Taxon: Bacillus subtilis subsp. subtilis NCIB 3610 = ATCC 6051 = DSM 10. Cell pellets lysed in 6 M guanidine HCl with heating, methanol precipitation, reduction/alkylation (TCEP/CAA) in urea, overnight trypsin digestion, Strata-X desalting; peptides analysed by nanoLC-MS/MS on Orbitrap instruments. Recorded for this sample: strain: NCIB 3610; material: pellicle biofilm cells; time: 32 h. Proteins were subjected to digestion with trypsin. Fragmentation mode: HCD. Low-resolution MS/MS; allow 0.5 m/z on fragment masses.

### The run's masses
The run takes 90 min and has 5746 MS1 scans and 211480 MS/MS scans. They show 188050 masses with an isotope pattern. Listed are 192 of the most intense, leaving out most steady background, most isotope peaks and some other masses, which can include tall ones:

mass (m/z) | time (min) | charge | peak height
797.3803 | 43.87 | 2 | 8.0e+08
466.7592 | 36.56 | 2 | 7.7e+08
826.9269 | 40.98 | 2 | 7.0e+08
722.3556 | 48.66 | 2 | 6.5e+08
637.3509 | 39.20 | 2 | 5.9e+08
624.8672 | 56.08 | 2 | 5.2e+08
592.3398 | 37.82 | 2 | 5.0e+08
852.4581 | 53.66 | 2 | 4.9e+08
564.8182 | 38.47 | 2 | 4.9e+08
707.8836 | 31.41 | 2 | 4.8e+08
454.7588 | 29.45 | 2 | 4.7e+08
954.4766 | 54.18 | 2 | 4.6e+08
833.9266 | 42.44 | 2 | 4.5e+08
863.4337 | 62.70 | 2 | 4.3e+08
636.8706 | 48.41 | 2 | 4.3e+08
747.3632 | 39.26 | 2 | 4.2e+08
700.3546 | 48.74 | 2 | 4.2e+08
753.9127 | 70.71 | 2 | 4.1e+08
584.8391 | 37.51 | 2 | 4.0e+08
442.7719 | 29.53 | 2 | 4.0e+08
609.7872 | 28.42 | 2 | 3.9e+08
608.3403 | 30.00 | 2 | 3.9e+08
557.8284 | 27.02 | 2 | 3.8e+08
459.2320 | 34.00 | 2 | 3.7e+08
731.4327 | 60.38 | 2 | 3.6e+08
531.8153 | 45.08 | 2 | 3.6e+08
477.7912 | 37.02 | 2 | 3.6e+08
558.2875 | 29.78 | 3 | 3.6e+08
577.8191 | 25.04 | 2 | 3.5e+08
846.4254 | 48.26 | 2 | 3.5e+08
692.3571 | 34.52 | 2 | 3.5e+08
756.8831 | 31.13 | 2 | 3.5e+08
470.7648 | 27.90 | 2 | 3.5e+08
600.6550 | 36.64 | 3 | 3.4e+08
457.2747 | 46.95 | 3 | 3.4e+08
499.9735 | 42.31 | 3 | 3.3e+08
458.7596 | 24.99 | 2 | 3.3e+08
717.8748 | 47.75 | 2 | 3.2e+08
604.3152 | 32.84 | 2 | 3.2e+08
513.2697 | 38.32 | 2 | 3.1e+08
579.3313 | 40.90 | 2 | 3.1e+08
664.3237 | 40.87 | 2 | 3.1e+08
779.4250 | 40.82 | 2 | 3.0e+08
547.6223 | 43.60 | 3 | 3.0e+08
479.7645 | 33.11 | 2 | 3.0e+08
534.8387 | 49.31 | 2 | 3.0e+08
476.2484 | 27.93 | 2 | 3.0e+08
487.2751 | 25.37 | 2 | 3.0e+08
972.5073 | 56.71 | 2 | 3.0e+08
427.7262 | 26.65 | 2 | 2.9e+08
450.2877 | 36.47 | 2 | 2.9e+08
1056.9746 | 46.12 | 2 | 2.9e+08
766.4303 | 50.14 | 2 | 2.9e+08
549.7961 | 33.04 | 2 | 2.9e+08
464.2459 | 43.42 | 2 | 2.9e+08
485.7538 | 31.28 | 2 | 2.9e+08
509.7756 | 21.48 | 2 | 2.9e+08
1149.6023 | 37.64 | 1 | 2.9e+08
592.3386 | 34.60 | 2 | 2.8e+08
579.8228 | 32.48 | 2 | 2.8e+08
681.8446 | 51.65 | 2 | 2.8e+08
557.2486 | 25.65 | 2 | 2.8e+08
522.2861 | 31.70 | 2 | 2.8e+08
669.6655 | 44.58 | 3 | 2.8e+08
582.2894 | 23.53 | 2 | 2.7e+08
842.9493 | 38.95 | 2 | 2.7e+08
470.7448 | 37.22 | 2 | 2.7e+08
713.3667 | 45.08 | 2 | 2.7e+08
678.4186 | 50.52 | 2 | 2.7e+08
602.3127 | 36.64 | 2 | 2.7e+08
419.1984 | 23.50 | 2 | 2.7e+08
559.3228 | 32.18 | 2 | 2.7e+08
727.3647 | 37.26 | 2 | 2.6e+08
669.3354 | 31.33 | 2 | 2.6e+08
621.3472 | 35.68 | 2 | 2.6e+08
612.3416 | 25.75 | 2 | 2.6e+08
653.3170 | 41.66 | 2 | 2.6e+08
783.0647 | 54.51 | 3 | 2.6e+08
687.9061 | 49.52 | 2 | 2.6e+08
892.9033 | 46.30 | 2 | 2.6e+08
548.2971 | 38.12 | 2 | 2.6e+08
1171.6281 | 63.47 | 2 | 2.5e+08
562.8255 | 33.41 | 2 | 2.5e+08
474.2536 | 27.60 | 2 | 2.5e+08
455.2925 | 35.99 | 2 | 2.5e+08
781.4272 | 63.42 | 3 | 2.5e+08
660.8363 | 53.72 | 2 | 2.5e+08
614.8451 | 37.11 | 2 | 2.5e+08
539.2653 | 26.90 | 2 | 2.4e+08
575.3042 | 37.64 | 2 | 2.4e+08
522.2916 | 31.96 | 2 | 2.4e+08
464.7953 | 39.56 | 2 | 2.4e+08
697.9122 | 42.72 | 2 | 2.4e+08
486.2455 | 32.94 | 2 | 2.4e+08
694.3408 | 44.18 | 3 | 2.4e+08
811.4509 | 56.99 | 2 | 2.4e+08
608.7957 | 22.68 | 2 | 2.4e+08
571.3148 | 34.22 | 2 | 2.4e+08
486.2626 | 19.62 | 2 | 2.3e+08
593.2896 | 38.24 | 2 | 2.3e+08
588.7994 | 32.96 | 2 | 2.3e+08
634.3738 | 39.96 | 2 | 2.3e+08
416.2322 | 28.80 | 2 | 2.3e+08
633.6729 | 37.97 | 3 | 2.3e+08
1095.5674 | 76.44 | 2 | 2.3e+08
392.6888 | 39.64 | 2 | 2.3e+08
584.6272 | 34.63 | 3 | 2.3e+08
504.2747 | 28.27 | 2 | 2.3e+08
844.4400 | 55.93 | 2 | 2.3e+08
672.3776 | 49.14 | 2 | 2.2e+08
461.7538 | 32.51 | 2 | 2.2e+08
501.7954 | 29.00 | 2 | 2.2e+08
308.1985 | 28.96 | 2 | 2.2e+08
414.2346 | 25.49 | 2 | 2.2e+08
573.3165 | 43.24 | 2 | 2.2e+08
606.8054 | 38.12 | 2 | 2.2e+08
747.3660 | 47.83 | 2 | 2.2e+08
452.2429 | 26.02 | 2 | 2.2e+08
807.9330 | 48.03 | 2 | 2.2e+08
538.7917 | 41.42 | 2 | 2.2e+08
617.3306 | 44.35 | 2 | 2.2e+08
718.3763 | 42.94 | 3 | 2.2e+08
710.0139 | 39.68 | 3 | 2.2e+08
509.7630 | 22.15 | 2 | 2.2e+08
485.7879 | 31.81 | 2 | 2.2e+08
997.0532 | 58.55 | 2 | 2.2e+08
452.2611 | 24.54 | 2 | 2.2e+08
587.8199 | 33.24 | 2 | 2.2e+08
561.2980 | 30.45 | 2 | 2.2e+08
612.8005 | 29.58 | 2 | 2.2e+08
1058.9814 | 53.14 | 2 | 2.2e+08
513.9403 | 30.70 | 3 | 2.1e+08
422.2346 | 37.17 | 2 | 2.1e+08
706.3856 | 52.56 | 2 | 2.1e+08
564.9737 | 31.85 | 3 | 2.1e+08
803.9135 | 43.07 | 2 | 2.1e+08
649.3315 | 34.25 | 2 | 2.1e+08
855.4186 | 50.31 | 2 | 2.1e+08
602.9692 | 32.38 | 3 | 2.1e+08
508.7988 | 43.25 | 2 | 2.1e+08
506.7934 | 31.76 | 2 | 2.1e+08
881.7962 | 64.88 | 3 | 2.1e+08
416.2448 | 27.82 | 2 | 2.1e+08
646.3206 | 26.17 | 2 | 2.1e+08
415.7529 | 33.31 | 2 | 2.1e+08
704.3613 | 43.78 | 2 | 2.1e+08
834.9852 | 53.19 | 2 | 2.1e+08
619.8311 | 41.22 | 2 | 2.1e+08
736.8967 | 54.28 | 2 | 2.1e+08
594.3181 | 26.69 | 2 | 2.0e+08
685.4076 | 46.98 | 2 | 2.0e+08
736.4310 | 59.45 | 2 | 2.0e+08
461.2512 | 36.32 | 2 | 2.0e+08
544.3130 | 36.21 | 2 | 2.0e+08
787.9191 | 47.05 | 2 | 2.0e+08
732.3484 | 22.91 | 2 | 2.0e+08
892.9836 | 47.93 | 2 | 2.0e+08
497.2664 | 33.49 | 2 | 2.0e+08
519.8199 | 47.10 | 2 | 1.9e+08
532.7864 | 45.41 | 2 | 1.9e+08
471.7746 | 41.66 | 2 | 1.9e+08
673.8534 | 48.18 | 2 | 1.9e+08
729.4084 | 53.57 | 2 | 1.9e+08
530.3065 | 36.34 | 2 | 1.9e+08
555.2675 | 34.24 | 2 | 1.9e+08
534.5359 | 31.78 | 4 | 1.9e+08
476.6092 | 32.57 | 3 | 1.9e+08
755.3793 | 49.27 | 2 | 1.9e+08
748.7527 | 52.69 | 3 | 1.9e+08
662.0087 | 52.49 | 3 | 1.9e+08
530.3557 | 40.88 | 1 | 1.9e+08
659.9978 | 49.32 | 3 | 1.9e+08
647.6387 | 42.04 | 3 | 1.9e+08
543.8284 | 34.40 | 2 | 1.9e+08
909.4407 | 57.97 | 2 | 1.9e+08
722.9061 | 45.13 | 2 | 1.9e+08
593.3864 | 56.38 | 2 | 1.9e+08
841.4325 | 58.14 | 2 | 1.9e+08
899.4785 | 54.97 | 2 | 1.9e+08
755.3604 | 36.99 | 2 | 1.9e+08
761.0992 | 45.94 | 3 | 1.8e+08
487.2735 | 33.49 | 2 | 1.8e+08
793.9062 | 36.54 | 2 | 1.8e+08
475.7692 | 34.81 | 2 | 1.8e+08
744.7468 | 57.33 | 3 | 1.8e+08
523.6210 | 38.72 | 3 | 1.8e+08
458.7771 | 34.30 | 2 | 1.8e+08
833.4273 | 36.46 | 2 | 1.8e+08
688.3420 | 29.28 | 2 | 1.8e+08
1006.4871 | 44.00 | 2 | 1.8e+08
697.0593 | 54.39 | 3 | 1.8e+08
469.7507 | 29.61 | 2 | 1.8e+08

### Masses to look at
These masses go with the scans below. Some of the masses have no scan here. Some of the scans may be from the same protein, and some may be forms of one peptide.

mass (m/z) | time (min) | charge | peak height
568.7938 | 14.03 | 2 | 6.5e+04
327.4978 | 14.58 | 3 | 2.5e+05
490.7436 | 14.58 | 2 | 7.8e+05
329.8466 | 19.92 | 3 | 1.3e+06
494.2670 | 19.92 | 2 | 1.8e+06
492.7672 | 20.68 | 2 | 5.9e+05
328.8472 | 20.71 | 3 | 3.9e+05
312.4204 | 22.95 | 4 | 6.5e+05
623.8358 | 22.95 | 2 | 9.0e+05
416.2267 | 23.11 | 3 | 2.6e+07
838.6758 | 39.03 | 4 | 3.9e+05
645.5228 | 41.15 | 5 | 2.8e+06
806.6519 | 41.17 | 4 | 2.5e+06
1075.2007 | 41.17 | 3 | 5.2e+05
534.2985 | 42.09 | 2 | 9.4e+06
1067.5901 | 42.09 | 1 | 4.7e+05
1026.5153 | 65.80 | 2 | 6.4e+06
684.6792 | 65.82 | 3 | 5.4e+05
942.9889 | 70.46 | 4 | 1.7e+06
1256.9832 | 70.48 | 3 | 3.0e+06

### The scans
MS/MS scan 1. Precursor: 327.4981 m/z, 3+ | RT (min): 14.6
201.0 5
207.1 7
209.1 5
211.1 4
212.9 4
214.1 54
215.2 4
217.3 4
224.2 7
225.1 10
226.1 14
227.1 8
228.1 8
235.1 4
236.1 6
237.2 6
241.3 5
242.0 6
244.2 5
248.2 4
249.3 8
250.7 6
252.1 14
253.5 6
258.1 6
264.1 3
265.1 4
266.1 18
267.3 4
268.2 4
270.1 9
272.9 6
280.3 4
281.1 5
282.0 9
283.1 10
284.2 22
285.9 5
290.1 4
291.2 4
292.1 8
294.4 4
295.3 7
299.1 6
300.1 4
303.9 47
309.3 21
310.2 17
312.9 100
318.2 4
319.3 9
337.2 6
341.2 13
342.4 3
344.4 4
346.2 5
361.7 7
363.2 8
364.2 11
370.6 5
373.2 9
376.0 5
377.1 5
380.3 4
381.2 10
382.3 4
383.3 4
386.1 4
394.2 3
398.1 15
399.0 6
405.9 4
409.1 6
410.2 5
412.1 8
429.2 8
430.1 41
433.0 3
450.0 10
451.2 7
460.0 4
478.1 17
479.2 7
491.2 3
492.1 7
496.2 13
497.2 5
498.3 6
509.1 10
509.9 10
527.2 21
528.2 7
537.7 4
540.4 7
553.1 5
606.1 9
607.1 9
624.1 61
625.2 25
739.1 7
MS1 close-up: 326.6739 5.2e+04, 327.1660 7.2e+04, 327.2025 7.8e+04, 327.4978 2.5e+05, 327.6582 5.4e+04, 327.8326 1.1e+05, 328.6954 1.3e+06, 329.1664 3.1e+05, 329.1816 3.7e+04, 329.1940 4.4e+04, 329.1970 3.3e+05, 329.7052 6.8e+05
Best candidate: AVADPENHK (confidence 0.98)
From: L-glutamine--4-(methylsulfanyl)-2-oxobutanoate aminotransferase (mtnE, O31665)
Peak labels: 284.2 -> y2 | 398.1 -> y3 | 527.2 -> y4 | 624.1 -> y5 | 312.9 -> y5 2+ | 242.0 -> b3 | 266.1 -> y2-H2O | 381.2 -> y3-NH3 | 214.1 -> a3 | 303.9 -> y8 3+ or y5-H2O 2+ | 528.2 -> y4 isotope | 625.2 -> y5 isotope

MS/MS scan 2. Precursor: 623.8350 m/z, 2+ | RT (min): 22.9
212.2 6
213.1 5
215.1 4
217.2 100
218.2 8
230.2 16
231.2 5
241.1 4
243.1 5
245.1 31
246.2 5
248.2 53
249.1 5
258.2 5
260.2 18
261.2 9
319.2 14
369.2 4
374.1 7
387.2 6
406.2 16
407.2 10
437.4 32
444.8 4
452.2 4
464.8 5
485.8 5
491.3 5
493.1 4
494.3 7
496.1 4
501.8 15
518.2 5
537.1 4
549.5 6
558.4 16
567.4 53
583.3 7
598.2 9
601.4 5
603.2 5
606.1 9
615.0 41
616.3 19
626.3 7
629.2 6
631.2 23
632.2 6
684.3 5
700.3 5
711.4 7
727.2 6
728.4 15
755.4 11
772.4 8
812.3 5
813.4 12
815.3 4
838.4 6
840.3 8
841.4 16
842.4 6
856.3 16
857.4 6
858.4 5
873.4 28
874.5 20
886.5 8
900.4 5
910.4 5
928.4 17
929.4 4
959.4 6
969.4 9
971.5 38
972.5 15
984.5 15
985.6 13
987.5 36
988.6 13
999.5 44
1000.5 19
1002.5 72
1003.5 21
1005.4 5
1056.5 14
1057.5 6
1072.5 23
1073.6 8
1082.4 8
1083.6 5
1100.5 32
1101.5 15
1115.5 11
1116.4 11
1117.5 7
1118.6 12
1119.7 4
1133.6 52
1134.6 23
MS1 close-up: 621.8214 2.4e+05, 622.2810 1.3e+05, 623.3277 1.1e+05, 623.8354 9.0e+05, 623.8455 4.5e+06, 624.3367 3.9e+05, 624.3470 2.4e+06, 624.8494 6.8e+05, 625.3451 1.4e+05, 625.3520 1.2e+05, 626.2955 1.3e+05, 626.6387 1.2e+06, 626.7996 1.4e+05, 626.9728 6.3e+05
Best candidate: MKFEQSHVLK (confidence 0.90)
From: L-glutamine--4-(methylsulfanyl)-2-oxobutanoate aminotransferase (mtnE, O31665)
Peak labels: 583.3 -> y5 | 711.4 -> y6 | 840.3 -> y7 | 987.5 -> y8 | 1115.5 -> y9 | 558.4 -> y9 2+ | 1100.5 -> b9 | 518.2 -> b4-H2O | 969.4 -> b8-H2O | 1082.4 -> b9-H2O | 959.4 -> a8 | 1072.5 -> a9 | 260.2 -> b2 or y2 | 615.0 -> precursor-H2O 2+ | 988.6 -> y8 isotope | 1101.5 -> b9 isotope

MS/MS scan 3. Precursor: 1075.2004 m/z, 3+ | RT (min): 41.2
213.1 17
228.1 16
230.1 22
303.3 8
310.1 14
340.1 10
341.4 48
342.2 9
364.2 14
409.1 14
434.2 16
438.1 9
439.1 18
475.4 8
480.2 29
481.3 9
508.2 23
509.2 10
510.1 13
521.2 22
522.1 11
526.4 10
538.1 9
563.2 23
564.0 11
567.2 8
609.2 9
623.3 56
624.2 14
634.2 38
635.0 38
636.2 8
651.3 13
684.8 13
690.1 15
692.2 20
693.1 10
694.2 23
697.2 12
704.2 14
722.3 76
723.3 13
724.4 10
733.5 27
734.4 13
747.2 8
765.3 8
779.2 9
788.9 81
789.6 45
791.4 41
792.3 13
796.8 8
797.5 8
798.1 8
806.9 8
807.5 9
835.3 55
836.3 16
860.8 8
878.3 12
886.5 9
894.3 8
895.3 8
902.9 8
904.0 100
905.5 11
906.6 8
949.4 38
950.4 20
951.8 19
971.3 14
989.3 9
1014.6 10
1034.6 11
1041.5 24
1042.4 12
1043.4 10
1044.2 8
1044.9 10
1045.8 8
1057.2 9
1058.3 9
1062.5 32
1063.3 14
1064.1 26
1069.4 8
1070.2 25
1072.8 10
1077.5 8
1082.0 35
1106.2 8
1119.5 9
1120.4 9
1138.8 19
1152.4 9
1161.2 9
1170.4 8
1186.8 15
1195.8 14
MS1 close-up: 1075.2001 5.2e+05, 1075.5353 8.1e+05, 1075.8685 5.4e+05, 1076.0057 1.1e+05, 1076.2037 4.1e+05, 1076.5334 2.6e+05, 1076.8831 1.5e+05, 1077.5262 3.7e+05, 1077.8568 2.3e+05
Best candidate: LAEGHDVINLGQGNPDQPTPEHIVEEMKR (confidence 0.99)
From: L-glutamine--4-(methylsulfanyl)-2-oxobutanoate aminotransferase (mtnE, O31665)
Peak labels: 434.2 -> y3 | 563.2 -> y4 | 692.2 -> y5 | 791.4 -> y6 | 1041.5 -> y8 | 1170.4 -> y9 | 634.2 -> y10 2+ | 733.5 -> y12 2+ | 797.5 -> y13 2+ | 1082.0 -> y19 2+ | 508.2 -> b5 | 623.3 -> b6 | 722.3 -> b7 | 835.3 -> b8 | 949.4 -> b9 | 475.4 -> b9 2+ | 1062.5 -> b10 | 1119.5 -> b11 | 886.5 -> y7-H2O | 894.3 -> y15-H2O 2+ | 704.2 -> b7-H2O | 480.2 -> a5 | 1034.6 -> a10 | 1069.4 -> precursor-H2O 3+ | 509.2 -> b5 isotope | 564.0 -> y4 isotope | 693.1 -> y5 isotope | 723.3 -> b7 isotope | 792.3 -> y6 isotope | 836.3 -> b8 isotope | 950.4 -> b9 isotope | 1042.4 -> y8 isotope

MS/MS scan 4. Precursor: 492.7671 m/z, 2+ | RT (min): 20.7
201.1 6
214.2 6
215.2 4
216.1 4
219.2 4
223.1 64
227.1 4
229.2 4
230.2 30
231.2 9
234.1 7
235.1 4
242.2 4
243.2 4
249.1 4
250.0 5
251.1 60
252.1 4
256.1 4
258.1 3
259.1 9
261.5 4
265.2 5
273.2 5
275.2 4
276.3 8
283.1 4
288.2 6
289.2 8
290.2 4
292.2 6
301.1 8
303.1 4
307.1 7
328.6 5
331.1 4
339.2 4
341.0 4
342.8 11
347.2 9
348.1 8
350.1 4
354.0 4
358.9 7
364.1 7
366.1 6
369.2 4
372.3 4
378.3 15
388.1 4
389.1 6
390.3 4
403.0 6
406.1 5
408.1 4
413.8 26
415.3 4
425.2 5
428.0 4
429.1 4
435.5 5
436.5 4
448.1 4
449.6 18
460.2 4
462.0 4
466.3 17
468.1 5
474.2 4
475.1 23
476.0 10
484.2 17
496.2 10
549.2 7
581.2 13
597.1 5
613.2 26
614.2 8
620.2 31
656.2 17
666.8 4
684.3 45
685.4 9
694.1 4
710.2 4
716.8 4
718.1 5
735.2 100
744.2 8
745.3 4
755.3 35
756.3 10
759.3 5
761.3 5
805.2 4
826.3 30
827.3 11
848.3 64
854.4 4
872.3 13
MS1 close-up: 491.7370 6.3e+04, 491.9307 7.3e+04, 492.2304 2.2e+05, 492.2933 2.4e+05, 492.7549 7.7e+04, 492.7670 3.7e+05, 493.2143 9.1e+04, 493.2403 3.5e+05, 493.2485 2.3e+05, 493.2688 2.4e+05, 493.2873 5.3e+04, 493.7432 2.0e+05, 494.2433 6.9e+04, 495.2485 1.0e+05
Best candidate: SAAAAFYKR (confidence 0.99)
From: L-glutamine--4-(methylsulfanyl)-2-oxobutanoate aminotransferase (mtnE, O31665)
Peak labels: 303.1 -> y2 | 466.3 -> y3 | 613.2 -> y4 | 684.3 -> y5 | 342.8 -> y5 2+ | 755.3 -> y6 | 378.3 -> y6 2+ | 826.3 -> y7 | 413.8 -> y7 2+ | 230.2 -> b3 | 301.1 -> b4 | 283.1 -> b4-H2O | 614.2 -> y4 isotope | 685.4 -> y5 isotope | 756.3 -> y6 isotope | 827.3 -> y7 isotope

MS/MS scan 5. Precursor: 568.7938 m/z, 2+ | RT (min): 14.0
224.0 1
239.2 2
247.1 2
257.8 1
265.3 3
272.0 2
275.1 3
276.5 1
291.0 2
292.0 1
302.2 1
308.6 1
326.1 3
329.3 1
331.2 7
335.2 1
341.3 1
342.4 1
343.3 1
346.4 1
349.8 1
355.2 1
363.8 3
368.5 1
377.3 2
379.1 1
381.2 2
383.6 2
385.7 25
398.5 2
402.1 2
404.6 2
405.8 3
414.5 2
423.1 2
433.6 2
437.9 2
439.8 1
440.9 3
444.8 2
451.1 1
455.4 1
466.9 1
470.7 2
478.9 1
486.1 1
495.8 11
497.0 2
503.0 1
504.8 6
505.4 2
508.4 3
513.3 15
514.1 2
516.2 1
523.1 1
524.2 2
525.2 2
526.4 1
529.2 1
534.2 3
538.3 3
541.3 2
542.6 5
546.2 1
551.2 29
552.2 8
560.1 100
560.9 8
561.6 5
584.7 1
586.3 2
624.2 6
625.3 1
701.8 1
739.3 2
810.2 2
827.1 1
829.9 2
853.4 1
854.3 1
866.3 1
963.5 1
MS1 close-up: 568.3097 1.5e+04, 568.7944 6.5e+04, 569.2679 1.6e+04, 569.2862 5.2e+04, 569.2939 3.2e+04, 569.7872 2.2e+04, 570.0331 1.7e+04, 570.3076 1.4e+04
Best candidate: RAVADPENHK (confidence 0.95)
From: L-glutamine--4-(methylsulfanyl)-2-oxobutanoate aminotransferase (mtnE, O31665)
Peak labels: 624.2 -> y5 | 405.8 -> y7 2+ | 513.3 -> b5 | 495.8 -> b9 2+ | 560.1 -> precursor-H2O 2+ | 514.1 -> b5 isotope | 625.3 -> y5 isotope

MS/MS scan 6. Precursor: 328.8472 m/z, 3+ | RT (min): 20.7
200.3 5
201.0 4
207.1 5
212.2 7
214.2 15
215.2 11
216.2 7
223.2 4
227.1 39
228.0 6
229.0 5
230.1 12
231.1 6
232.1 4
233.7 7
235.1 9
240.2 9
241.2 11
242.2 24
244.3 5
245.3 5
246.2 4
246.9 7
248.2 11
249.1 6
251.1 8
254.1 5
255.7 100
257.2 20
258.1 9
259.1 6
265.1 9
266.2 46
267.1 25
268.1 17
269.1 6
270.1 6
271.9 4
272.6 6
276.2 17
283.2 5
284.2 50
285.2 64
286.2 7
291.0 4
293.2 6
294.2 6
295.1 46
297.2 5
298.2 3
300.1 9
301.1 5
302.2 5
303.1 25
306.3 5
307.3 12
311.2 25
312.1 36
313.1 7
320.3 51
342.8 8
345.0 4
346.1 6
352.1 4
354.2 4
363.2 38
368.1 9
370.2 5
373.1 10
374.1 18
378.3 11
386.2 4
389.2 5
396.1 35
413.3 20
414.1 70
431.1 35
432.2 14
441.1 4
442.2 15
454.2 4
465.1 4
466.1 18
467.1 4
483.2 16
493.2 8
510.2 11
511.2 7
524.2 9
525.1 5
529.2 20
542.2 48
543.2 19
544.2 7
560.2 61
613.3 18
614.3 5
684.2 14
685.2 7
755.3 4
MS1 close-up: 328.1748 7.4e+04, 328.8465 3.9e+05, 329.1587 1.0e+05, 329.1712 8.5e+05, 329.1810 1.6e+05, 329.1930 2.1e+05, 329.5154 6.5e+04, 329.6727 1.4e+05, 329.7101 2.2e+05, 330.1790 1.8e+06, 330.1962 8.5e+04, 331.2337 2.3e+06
The same neutral mass as scan 4, in a different charge state and at about the same time. Recurring here: that scan's b3, y2, y3, y4, y5, y6, y6 2+ and y7 2+.
Best candidate: SAAAAFYKR (confidence 0.90)
From: L-glutamine--4-(methylsulfanyl)-2-oxobutanoate aminotransferase (mtnE, O31665)
Peak labels: 303.1 -> y2 | 466.1 -> y3 | 613.3 -> y4 | 307.3 -> y4 2+ | 684.2 -> y5 | 755.3 -> y6 | 378.3 -> y6 2+ | 414.1 -> y7 2+ | 230.1 -> b3 | 285.2 -> y2-H2O | 467.1 -> y3 isotope | 614.3 -> y4 isotope | 685.2 -> y5 isotope

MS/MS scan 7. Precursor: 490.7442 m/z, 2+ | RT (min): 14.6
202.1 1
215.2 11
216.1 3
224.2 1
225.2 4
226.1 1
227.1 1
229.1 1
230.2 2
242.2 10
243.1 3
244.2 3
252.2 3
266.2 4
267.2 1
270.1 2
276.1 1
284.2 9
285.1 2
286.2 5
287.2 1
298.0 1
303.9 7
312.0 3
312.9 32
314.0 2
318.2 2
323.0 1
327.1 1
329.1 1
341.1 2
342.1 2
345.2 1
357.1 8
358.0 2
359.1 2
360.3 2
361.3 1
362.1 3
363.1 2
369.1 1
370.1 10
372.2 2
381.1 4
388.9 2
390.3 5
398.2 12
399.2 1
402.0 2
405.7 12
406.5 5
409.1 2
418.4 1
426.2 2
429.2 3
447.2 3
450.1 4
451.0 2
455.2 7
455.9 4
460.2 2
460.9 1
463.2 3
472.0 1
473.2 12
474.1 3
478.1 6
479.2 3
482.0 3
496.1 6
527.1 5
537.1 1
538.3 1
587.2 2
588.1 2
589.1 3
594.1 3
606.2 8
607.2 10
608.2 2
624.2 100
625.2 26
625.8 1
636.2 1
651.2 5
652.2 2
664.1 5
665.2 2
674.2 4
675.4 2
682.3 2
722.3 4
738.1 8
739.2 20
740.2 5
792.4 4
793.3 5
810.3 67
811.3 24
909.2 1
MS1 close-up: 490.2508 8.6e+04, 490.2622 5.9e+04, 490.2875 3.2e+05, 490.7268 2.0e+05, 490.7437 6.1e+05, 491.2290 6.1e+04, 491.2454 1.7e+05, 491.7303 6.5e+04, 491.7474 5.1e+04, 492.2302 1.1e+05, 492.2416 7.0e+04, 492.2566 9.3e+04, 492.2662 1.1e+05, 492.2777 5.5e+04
The same neutral mass as scan 1, at another charge and at about the same time. Recurring here: that scan's b3, y2, y3, y4, y5 and y5 2+.
Best candidate: AVADPENHK (confidence 0.99)
From: L-glutamine--4-(methylsulfanyl)-2-oxobutanoate aminotransferase (mtnE, O31665)
Peak labels: 284.2 -> y2 | 398.2 -> y3 | 527.1 -> y4 | 624.2 -> y5 | 312.9 -> y5 2+ | 739.2 -> y6 | 370.1 -> y6 2+ | 810.3 -> y7 | 405.7 -> y7 2+ | 242.2 -> b3 | 357.1 -> b4 | 266.2 -> y2-H2O | 381.1 -> y3-NH3 | 606.2 -> y5-H2O | 607.2 -> y5-NH3 | 722.3 -> y6-NH3 | 793.3 -> y7-NH3 | 358.0 -> b4 isotope | 399.2 -> y3 isotope | 608.2 -> y5-NH3 isotope | 625.2 -> y5 isotope | 740.2 -> y6 isotope | 811.3 -> y7 isotope

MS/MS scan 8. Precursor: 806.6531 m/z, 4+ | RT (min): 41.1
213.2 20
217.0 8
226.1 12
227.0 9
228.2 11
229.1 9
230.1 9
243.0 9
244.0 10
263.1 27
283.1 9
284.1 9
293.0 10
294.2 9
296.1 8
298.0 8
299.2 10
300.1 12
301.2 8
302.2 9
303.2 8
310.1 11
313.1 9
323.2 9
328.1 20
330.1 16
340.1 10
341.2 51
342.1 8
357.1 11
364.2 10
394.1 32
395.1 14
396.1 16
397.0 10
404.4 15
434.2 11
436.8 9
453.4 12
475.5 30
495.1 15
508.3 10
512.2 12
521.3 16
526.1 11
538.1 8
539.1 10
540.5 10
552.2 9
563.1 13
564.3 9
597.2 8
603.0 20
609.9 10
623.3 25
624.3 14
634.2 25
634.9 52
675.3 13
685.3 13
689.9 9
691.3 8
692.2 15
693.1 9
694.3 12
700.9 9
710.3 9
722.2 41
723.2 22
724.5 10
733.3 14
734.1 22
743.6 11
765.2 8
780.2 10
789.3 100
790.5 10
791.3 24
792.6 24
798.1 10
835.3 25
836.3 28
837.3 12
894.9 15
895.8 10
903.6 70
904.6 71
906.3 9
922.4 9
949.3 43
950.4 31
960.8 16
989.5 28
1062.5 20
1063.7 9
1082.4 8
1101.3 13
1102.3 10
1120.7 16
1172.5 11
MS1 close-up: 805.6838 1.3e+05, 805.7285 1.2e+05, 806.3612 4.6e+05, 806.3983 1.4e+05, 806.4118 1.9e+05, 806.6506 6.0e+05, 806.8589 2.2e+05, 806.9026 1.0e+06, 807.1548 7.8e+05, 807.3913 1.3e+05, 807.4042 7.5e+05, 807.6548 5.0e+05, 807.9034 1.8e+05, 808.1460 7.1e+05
Same neutral mass as scan 3, in a different charge state and at about the same time. Shared peaks include that scan's b7, b8, b9, b10, y3, y4, y5 and y6.
Best candidate: LAEGHDVINLGQGNPDQPTPEHIVEEMKR (confidence 0.98)
From: L-glutamine--4-(methylsulfanyl)-2-oxobutanoate aminotransferase (mtnE, O31665)
Peak labels: 434.2 -> y3 | 563.1 -> y4 | 692.2 -> y5 | 791.3 -> y6 | 904.6 -> y7 | 903.6 -> y15 2+ | 508.3 -> b5 | 623.3 -> b6 | 722.2 -> b7 | 835.3 -> b8 | 949.3 -> b9 | 1062.5 -> b10 | 624.3 -> b6 isotope | 723.2 -> b7 isotope | 950.4 -> b9 isotope | 1063.7 -> b10 isotope

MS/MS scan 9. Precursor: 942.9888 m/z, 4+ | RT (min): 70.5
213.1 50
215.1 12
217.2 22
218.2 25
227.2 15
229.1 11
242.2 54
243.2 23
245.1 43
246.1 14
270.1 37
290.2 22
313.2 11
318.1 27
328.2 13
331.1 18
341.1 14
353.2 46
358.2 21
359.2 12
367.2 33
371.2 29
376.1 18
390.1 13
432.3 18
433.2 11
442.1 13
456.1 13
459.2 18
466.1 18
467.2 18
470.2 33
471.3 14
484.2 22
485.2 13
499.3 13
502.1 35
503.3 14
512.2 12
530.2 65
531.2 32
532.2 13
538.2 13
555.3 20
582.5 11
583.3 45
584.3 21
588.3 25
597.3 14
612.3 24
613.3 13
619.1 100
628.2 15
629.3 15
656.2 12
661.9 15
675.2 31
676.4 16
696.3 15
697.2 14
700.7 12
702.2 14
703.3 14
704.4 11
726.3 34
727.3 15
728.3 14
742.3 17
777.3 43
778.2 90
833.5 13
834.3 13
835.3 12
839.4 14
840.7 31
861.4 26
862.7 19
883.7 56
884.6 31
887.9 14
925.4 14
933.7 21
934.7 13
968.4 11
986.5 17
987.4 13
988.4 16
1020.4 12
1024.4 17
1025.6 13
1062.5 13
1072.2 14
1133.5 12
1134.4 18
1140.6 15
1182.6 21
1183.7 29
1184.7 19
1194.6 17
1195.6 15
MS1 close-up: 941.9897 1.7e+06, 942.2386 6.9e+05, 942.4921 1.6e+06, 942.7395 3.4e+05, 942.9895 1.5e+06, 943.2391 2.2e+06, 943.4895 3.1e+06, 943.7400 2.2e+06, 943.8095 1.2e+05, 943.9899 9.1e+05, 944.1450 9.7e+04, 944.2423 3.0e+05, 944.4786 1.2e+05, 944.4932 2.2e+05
Best candidate: AGLVELPQC(cam)LLNPGDTILVPDPGYPDYWSGVTLAK (confidence 0.99)
From: L-glutamine--4-(methylsulfanyl)-2-oxobutanoate aminotransferase (mtnE, O31665)
Peak labels: 218.2 -> y2 | 331.1 -> y3 | 432.3 -> y4 | 588.3 -> y6 | 675.2 -> y7 | 861.4 -> y8 | 1024.4 -> y9 | 777.3 -> y14 2+ | 883.7 -> y16 2+ | 1182.6 -> y22 2+ | 242.2 -> b3 | 341.1 -> b4 | 470.2 -> b5 | 583.3 -> b6 | 968.4 -> b9 | 1194.6 -> b11 | 313.2 -> y3-H2O or a4 | 471.3 -> b5 isotope | 584.3 -> b6 isotope | 676.4 -> y7 isotope | 1025.6 -> y9 isotope | 1195.6 -> b11 isotope

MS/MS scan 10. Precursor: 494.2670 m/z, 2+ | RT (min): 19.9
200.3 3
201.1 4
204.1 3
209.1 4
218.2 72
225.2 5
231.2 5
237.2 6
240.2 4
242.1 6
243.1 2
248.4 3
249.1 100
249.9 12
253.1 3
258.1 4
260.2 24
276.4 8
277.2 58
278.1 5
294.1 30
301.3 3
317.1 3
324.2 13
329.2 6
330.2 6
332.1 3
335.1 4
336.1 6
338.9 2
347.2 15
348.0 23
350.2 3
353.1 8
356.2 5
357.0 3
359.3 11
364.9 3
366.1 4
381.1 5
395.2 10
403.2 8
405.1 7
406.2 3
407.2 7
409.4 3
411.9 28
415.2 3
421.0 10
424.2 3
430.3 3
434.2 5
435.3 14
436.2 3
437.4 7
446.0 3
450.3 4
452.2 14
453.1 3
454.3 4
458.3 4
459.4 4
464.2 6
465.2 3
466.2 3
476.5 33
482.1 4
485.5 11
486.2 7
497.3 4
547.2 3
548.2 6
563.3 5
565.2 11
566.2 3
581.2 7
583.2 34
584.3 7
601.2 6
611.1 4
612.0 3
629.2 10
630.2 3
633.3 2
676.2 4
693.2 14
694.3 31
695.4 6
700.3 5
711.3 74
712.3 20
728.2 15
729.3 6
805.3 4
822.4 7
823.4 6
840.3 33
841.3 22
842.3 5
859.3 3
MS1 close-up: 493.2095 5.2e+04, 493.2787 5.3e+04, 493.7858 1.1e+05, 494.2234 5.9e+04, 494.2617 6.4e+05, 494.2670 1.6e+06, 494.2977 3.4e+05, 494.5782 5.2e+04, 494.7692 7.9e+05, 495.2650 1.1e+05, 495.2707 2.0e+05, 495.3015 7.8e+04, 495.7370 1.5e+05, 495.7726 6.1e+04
Relative to scan 2, this peptide measures about 259.14 Da lighter. Shared peaks include scan 2's y5, y6 and y7.
Best candidate: FEQSHVLK (confidence 0.99)
From: L-glutamine--4-(methylsulfanyl)-2-oxobutanoate aminotransferase (mtnE, O31665)
Peak labels: 260.2 -> y2 | 359.3 -> y3 | 583.2 -> y5 | 711.3 -> y6 | 840.3 -> y7 | 277.2 -> b2 | 405.1 -> b3 | 629.2 -> b5 | 728.2 -> b6 | 565.2 -> y5-H2O | 693.2 -> y6-H2O | 822.4 -> y7-H2O | 249.1 -> a2 | 421.0 -> y7 2+ or b7 2+ | 485.5 -> precursor-H2O 2+ | 584.3 -> y5 isotope | 630.2 -> b5 isotope | 712.3 -> y6 isotope | 729.3 -> b6 isotope

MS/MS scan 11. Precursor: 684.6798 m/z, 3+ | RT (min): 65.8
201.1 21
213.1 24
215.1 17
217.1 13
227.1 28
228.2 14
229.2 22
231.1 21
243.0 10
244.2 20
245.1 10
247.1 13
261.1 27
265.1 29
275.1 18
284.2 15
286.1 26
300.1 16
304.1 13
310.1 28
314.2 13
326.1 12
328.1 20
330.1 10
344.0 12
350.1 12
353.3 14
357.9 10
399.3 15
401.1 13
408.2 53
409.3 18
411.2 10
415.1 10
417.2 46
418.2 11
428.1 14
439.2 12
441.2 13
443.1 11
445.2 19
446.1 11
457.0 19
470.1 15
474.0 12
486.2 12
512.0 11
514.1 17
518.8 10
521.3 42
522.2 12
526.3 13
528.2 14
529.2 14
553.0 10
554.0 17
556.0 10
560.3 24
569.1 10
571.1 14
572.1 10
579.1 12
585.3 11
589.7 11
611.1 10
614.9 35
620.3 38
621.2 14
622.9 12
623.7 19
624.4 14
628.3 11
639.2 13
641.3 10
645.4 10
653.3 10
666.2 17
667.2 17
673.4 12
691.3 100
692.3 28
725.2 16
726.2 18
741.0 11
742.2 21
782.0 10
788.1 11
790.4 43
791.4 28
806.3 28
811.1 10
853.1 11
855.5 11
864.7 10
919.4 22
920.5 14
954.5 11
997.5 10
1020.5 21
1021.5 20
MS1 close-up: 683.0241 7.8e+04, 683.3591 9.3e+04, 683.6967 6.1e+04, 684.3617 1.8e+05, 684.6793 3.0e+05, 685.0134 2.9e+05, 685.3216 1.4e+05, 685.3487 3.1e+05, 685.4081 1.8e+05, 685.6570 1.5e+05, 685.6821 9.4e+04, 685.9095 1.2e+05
Best candidate: EYGIDLDPETEVAVLFGGK (confidence 0.99)
From: L-glutamine--4-(methylsulfanyl)-2-oxobutanoate aminotransferase (mtnE, O31665)
Peak labels: 261.1 -> y3 | 408.2 -> y4 | 521.3 -> y5 | 620.3 -> y6 | 790.4 -> y8 | 919.4 -> y9 | 1020.5 -> y10 | 350.1 -> b3 | 806.3 -> b7 | 614.9 -> y12-H2O 2+ | 265.1 -> a2 | 691.3 -> b6 or y7 | 409.3 -> y4 isotope | 522.2 -> y5 isotope | 621.2 -> y6 isotope | 791.4 -> y8 isotope | 920.5 -> y9 isotope

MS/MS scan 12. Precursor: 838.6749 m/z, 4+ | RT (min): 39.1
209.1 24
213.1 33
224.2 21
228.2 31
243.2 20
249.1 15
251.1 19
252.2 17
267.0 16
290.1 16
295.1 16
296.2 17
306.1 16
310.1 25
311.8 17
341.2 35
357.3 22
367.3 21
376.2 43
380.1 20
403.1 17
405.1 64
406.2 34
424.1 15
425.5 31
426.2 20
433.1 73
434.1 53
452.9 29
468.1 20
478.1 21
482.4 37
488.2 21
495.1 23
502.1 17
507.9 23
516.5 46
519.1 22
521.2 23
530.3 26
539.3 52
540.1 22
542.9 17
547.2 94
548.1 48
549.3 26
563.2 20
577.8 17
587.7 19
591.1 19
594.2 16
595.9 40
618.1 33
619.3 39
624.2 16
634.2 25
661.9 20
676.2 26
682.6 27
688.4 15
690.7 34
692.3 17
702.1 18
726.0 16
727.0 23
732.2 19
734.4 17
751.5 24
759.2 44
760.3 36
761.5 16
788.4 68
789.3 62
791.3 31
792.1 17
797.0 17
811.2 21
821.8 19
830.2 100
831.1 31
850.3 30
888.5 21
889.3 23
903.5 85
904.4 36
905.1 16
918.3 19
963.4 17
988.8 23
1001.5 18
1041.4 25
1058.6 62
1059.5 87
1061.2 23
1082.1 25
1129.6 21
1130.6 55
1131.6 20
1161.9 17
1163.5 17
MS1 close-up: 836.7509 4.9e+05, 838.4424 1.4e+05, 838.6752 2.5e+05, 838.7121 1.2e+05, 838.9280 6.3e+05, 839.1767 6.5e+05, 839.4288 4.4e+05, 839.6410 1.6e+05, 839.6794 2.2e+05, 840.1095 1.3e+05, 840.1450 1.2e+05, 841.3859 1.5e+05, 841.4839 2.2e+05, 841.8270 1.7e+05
Compared with scan 8, the neutral mass is about 128.09 Da heavier. The peaks in common include that scan's y4, y5, y6 and y15 2+. Shifted by that mass: that scan's b6 to 751.5 (b7 here), b7 to 850.3 (b8 here).
Best candidate: KLAEGHDVINLGQGNPDQPTPEHIVEEMKR (confidence 0.99)
From: L-glutamine--4-(methylsulfanyl)-2-oxobutanoate aminotransferase (mtnE, O31665)
Peak labels: 563.2 -> y4 | 692.3 -> y5 | 791.3 -> y6 | 1041.4 -> y8 | 903.5 -> y15 2+ | 759.2 -> y20 3+ | 751.5 -> b7 | 376.2 -> b7 2+ | 850.3 -> b8 | 482.4 -> b9 2+ | 539.3 -> b10 2+ | 595.9 -> b11 2+ | 688.4 -> b13 2+ | 516.5 -> b15 3+ | 224.2 -> b2-H2O | 296.2 -> b3-NH3 | 734.4 -> b7-NH3 | 792.1 -> y6 isotope

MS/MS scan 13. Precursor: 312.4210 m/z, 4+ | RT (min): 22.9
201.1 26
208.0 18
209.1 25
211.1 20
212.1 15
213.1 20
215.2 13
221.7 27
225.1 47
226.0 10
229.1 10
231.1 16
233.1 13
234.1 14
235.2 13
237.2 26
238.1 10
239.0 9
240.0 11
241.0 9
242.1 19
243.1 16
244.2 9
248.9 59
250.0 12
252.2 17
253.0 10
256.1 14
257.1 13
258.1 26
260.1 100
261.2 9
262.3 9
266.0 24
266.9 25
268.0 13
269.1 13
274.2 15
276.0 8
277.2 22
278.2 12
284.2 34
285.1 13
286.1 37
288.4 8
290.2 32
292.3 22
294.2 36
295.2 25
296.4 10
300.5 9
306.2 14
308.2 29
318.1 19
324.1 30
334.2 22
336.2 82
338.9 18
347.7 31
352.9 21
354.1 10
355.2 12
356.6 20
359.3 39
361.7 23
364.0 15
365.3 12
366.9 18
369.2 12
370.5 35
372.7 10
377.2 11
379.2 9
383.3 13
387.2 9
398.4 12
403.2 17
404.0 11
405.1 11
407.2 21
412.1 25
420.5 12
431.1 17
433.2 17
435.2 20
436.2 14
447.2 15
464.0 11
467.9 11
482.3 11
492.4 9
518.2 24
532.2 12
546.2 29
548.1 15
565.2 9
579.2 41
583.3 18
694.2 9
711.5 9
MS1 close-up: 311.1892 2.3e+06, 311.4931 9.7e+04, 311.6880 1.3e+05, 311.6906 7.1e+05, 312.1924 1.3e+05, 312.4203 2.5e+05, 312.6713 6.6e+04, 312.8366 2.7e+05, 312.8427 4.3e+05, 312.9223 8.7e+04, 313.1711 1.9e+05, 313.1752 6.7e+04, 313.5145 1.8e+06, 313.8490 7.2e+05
Best candidate: MKFEQSHVLK (confidence 0.95)
From: L-glutamine--4-(methylsulfanyl)-2-oxobutanoate aminotransferase (mtnE, O31665)
Peak labels: 359.3 -> y3 | 248.9 -> y4 2+ | 583.3 -> y5 | 292.3 -> y5 2+ | 407.2 -> b3 | 260.1 -> y2 or b2

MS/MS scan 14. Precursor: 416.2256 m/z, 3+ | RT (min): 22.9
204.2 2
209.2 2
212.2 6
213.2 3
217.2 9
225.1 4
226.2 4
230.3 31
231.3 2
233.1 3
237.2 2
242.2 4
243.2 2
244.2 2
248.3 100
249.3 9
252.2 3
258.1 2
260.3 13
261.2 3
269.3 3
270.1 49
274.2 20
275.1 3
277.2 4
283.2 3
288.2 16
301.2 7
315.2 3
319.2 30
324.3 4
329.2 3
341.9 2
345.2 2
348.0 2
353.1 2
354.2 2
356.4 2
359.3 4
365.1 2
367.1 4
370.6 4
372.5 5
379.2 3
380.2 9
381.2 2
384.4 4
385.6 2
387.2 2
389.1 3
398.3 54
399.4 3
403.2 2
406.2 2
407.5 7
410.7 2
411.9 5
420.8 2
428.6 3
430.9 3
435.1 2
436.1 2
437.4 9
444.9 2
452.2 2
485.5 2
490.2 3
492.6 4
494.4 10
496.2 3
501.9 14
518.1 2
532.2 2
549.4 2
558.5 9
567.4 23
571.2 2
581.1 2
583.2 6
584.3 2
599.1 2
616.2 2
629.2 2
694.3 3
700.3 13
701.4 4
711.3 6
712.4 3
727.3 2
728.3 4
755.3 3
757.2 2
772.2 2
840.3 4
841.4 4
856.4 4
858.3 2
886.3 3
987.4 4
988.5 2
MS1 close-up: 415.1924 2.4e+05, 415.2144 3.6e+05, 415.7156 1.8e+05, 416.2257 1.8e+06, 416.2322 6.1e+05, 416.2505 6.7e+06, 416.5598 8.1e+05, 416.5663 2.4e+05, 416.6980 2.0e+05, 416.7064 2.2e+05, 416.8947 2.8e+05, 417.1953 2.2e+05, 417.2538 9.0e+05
The same neutral mass as scan 2, in a different charge state and at about the same time. The peaks in common include that scan's y5, y6 and y9 2+.
Best candidate: MKFEQSHVLK (confidence 0.99)
From: L-glutamine--4-(methylsulfanyl)-2-oxobutanoate aminotransferase (mtnE, O31665)
Peak labels: 359.3 -> y3 | 496.2 -> y4 | 583.2 -> y5 | 711.3 -> y6 | 558.5 -> y9 2+ | 379.2 -> a3 | 260.3 -> y2 or b2 | 494.4 -> b8 2+ or y8 2+ | 584.3 -> y5 isotope | 712.4 -> y6 isotope

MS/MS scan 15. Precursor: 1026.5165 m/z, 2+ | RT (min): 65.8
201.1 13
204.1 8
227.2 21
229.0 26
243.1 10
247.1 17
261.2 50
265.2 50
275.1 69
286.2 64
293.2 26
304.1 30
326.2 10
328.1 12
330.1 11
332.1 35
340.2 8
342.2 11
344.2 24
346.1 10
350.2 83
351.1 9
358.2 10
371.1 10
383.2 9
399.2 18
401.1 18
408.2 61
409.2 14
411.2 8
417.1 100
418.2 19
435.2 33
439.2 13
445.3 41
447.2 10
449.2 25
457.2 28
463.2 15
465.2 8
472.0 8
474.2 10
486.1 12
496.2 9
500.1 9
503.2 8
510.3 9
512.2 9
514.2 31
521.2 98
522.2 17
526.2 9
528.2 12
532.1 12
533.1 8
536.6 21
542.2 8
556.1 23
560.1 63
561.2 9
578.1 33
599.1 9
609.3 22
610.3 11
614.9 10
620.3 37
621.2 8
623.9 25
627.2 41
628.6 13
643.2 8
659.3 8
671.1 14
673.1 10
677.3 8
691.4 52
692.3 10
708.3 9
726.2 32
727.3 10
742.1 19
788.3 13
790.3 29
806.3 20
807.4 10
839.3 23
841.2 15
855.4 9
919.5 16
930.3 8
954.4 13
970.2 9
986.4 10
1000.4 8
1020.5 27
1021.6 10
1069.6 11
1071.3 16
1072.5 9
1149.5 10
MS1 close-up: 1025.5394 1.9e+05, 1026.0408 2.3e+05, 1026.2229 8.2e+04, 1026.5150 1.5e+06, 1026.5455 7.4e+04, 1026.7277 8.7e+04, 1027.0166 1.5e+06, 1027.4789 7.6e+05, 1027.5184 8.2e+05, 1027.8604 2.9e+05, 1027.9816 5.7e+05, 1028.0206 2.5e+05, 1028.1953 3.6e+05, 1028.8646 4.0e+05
Same neutral mass as scan 11, at another charge and at about the same time. Recurring here: scan 11's b7, y3, y4, y5, y6, y8, y9 and y10.
Best candidate: EYGIDLDPETEVAVLFGGK (confidence 0.99)
From: L-glutamine--4-(methylsulfanyl)-2-oxobutanoate aminotransferase (mtnE, O31665)
Peak labels: 204.1 -> y2 | 261.2 -> y3 | 408.2 -> y4 | 521.2 -> y5 | 620.3 -> y6 | 790.3 -> y8 | 919.5 -> y9 | 1020.5 -> y10 | 1149.5 -> y11 | 623.9 -> y12 2+ | 293.2 -> b2 | 350.2 -> b3 | 463.2 -> b4 | 578.1 -> b5 | 806.3 -> b7 | 243.1 -> y3-H2O | 503.2 -> y5-H2O | 275.1 -> b2-H2O | 332.1 -> b3-H2O | 445.3 -> b4-H2O | 560.1 -> b5-H2O | 788.3 -> b7-H2O | 265.2 -> a2 | 435.2 -> a4 | 691.4 -> y7 or b6 | 351.1 -> b3 isotope | 409.2 -> y4 isotope | 522.2 -> y5 isotope | 561.2 -> b5-H2O isotope | 621.2 -> y6 isotope | 807.4 -> b7 isotope | 1021.6 -> y10 isotope

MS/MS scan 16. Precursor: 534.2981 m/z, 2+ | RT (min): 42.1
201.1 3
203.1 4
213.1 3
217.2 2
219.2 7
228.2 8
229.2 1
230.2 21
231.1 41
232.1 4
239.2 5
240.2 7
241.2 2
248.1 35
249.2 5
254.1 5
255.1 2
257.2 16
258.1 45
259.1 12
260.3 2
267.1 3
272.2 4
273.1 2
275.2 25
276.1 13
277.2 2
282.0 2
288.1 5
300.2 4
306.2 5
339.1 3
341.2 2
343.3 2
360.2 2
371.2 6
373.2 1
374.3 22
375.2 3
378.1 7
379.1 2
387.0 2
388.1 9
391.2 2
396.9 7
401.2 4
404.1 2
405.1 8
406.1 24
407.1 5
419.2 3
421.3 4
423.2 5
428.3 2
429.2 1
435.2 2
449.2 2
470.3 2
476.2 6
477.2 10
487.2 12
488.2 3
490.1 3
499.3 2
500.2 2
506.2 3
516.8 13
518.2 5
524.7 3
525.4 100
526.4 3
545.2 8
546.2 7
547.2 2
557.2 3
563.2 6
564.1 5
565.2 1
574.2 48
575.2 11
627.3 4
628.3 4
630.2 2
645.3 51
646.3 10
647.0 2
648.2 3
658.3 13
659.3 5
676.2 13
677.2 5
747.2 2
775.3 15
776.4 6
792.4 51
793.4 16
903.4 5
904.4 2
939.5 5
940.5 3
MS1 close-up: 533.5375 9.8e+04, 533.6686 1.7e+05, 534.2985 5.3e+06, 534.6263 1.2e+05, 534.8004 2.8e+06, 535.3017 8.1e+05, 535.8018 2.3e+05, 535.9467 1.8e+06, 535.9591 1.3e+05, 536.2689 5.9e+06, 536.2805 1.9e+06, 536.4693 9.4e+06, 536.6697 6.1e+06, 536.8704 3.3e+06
Best candidate: QFFASLVQK (confidence 0.99)
From: L-glutamine--4-(methylsulfanyl)-2-oxobutanoate aminotransferase (mtnE, O31665)
Peak labels: 275.2 -> y2 | 374.3 -> y3 | 487.2 -> y4 | 574.2 -> y5 | 645.3 -> y6 | 792.4 -> y7 | 939.5 -> y8 | 276.1 -> b2 | 423.2 -> b3 | 793.4 -> b7 | 257.2 -> y2-H2O | 405.1 -> b3-H2O | 406.1 -> b3-NH3 | 476.2 -> b4-H2O | 477.2 -> b4-NH3 | 563.2 -> b5-H2O | 676.2 -> b6-H2O | 903.4 -> b8-H2O | 248.1 -> a2 | 258.1 -> b2-H2O or y2-NH3 | 775.3 -> b7-H2O or y7-NH3 | 525.4 -> precursor-H2O 2+ | 375.2 -> y3 isotope | 407.1 -> b3-NH3 isotope | 488.2 -> y4 isotope | 575.2 -> y5 isotope | 646.3 -> y6 isotope | 940.5 -> y8 isotope

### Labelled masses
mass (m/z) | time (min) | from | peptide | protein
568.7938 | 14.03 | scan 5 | RAVADPENHK | mtnE
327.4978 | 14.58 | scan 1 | AVADPENHK | mtnE
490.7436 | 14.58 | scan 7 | AVADPENHK | mtnE
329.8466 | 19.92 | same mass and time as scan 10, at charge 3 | FEQSHVLK | mtnE
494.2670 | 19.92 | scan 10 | FEQSHVLK | mtnE
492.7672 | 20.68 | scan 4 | SAAAAFYKR | mtnE
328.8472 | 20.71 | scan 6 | SAAAAFYKR | mtnE
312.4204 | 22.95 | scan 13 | MKFEQSHVLK | mtnE
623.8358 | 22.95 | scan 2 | MKFEQSHVLK | mtnE
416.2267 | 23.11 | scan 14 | MKFEQSHVLK | mtnE
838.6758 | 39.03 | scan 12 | KLAEGHDVINLGQGNPDQPTPEHIVEEMKR | mtnE
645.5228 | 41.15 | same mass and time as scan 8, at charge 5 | LAEGHDVINLGQGNPDQPTPEHIVEEMKR | mtnE
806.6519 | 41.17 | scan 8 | LAEGHDVINLGQGNPDQPTPEHIVEEMKR | mtnE
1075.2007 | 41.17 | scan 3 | LAEGHDVINLGQGNPDQPTPEHIVEEMKR | mtnE
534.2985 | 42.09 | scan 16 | QFFASLVQK | mtnE
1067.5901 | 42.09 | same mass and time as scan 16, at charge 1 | QFFASLVQK | mtnE
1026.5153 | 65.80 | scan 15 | EYGIDLDPETEVAVLFGGK | mtnE
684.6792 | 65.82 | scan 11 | EYGIDLDPETEVAVLFGGK | mtnE
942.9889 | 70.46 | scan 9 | AGLVELPQC(cam)LLNPGDTILVPDPGYPDYWSGVTLAK | mtnE
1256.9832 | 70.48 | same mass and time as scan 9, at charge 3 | AGLVELPQC(cam)LLNPGDTILVPDPGYPDYWSGVTLAK | mtnE

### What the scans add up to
- Scans 1, 2, 3, 4, 5, 6, 7, 8, 9, 10, 11, 12, 13, 14, 15 and 16: 10 peptides of L-glutamine--4-(methylsulfanyl)-2-oxobutanoate aminotransferase (mtnE, O31665). These scans cover residues 1-10, 15-23, 27-65 and 77-139 of its 398 residues.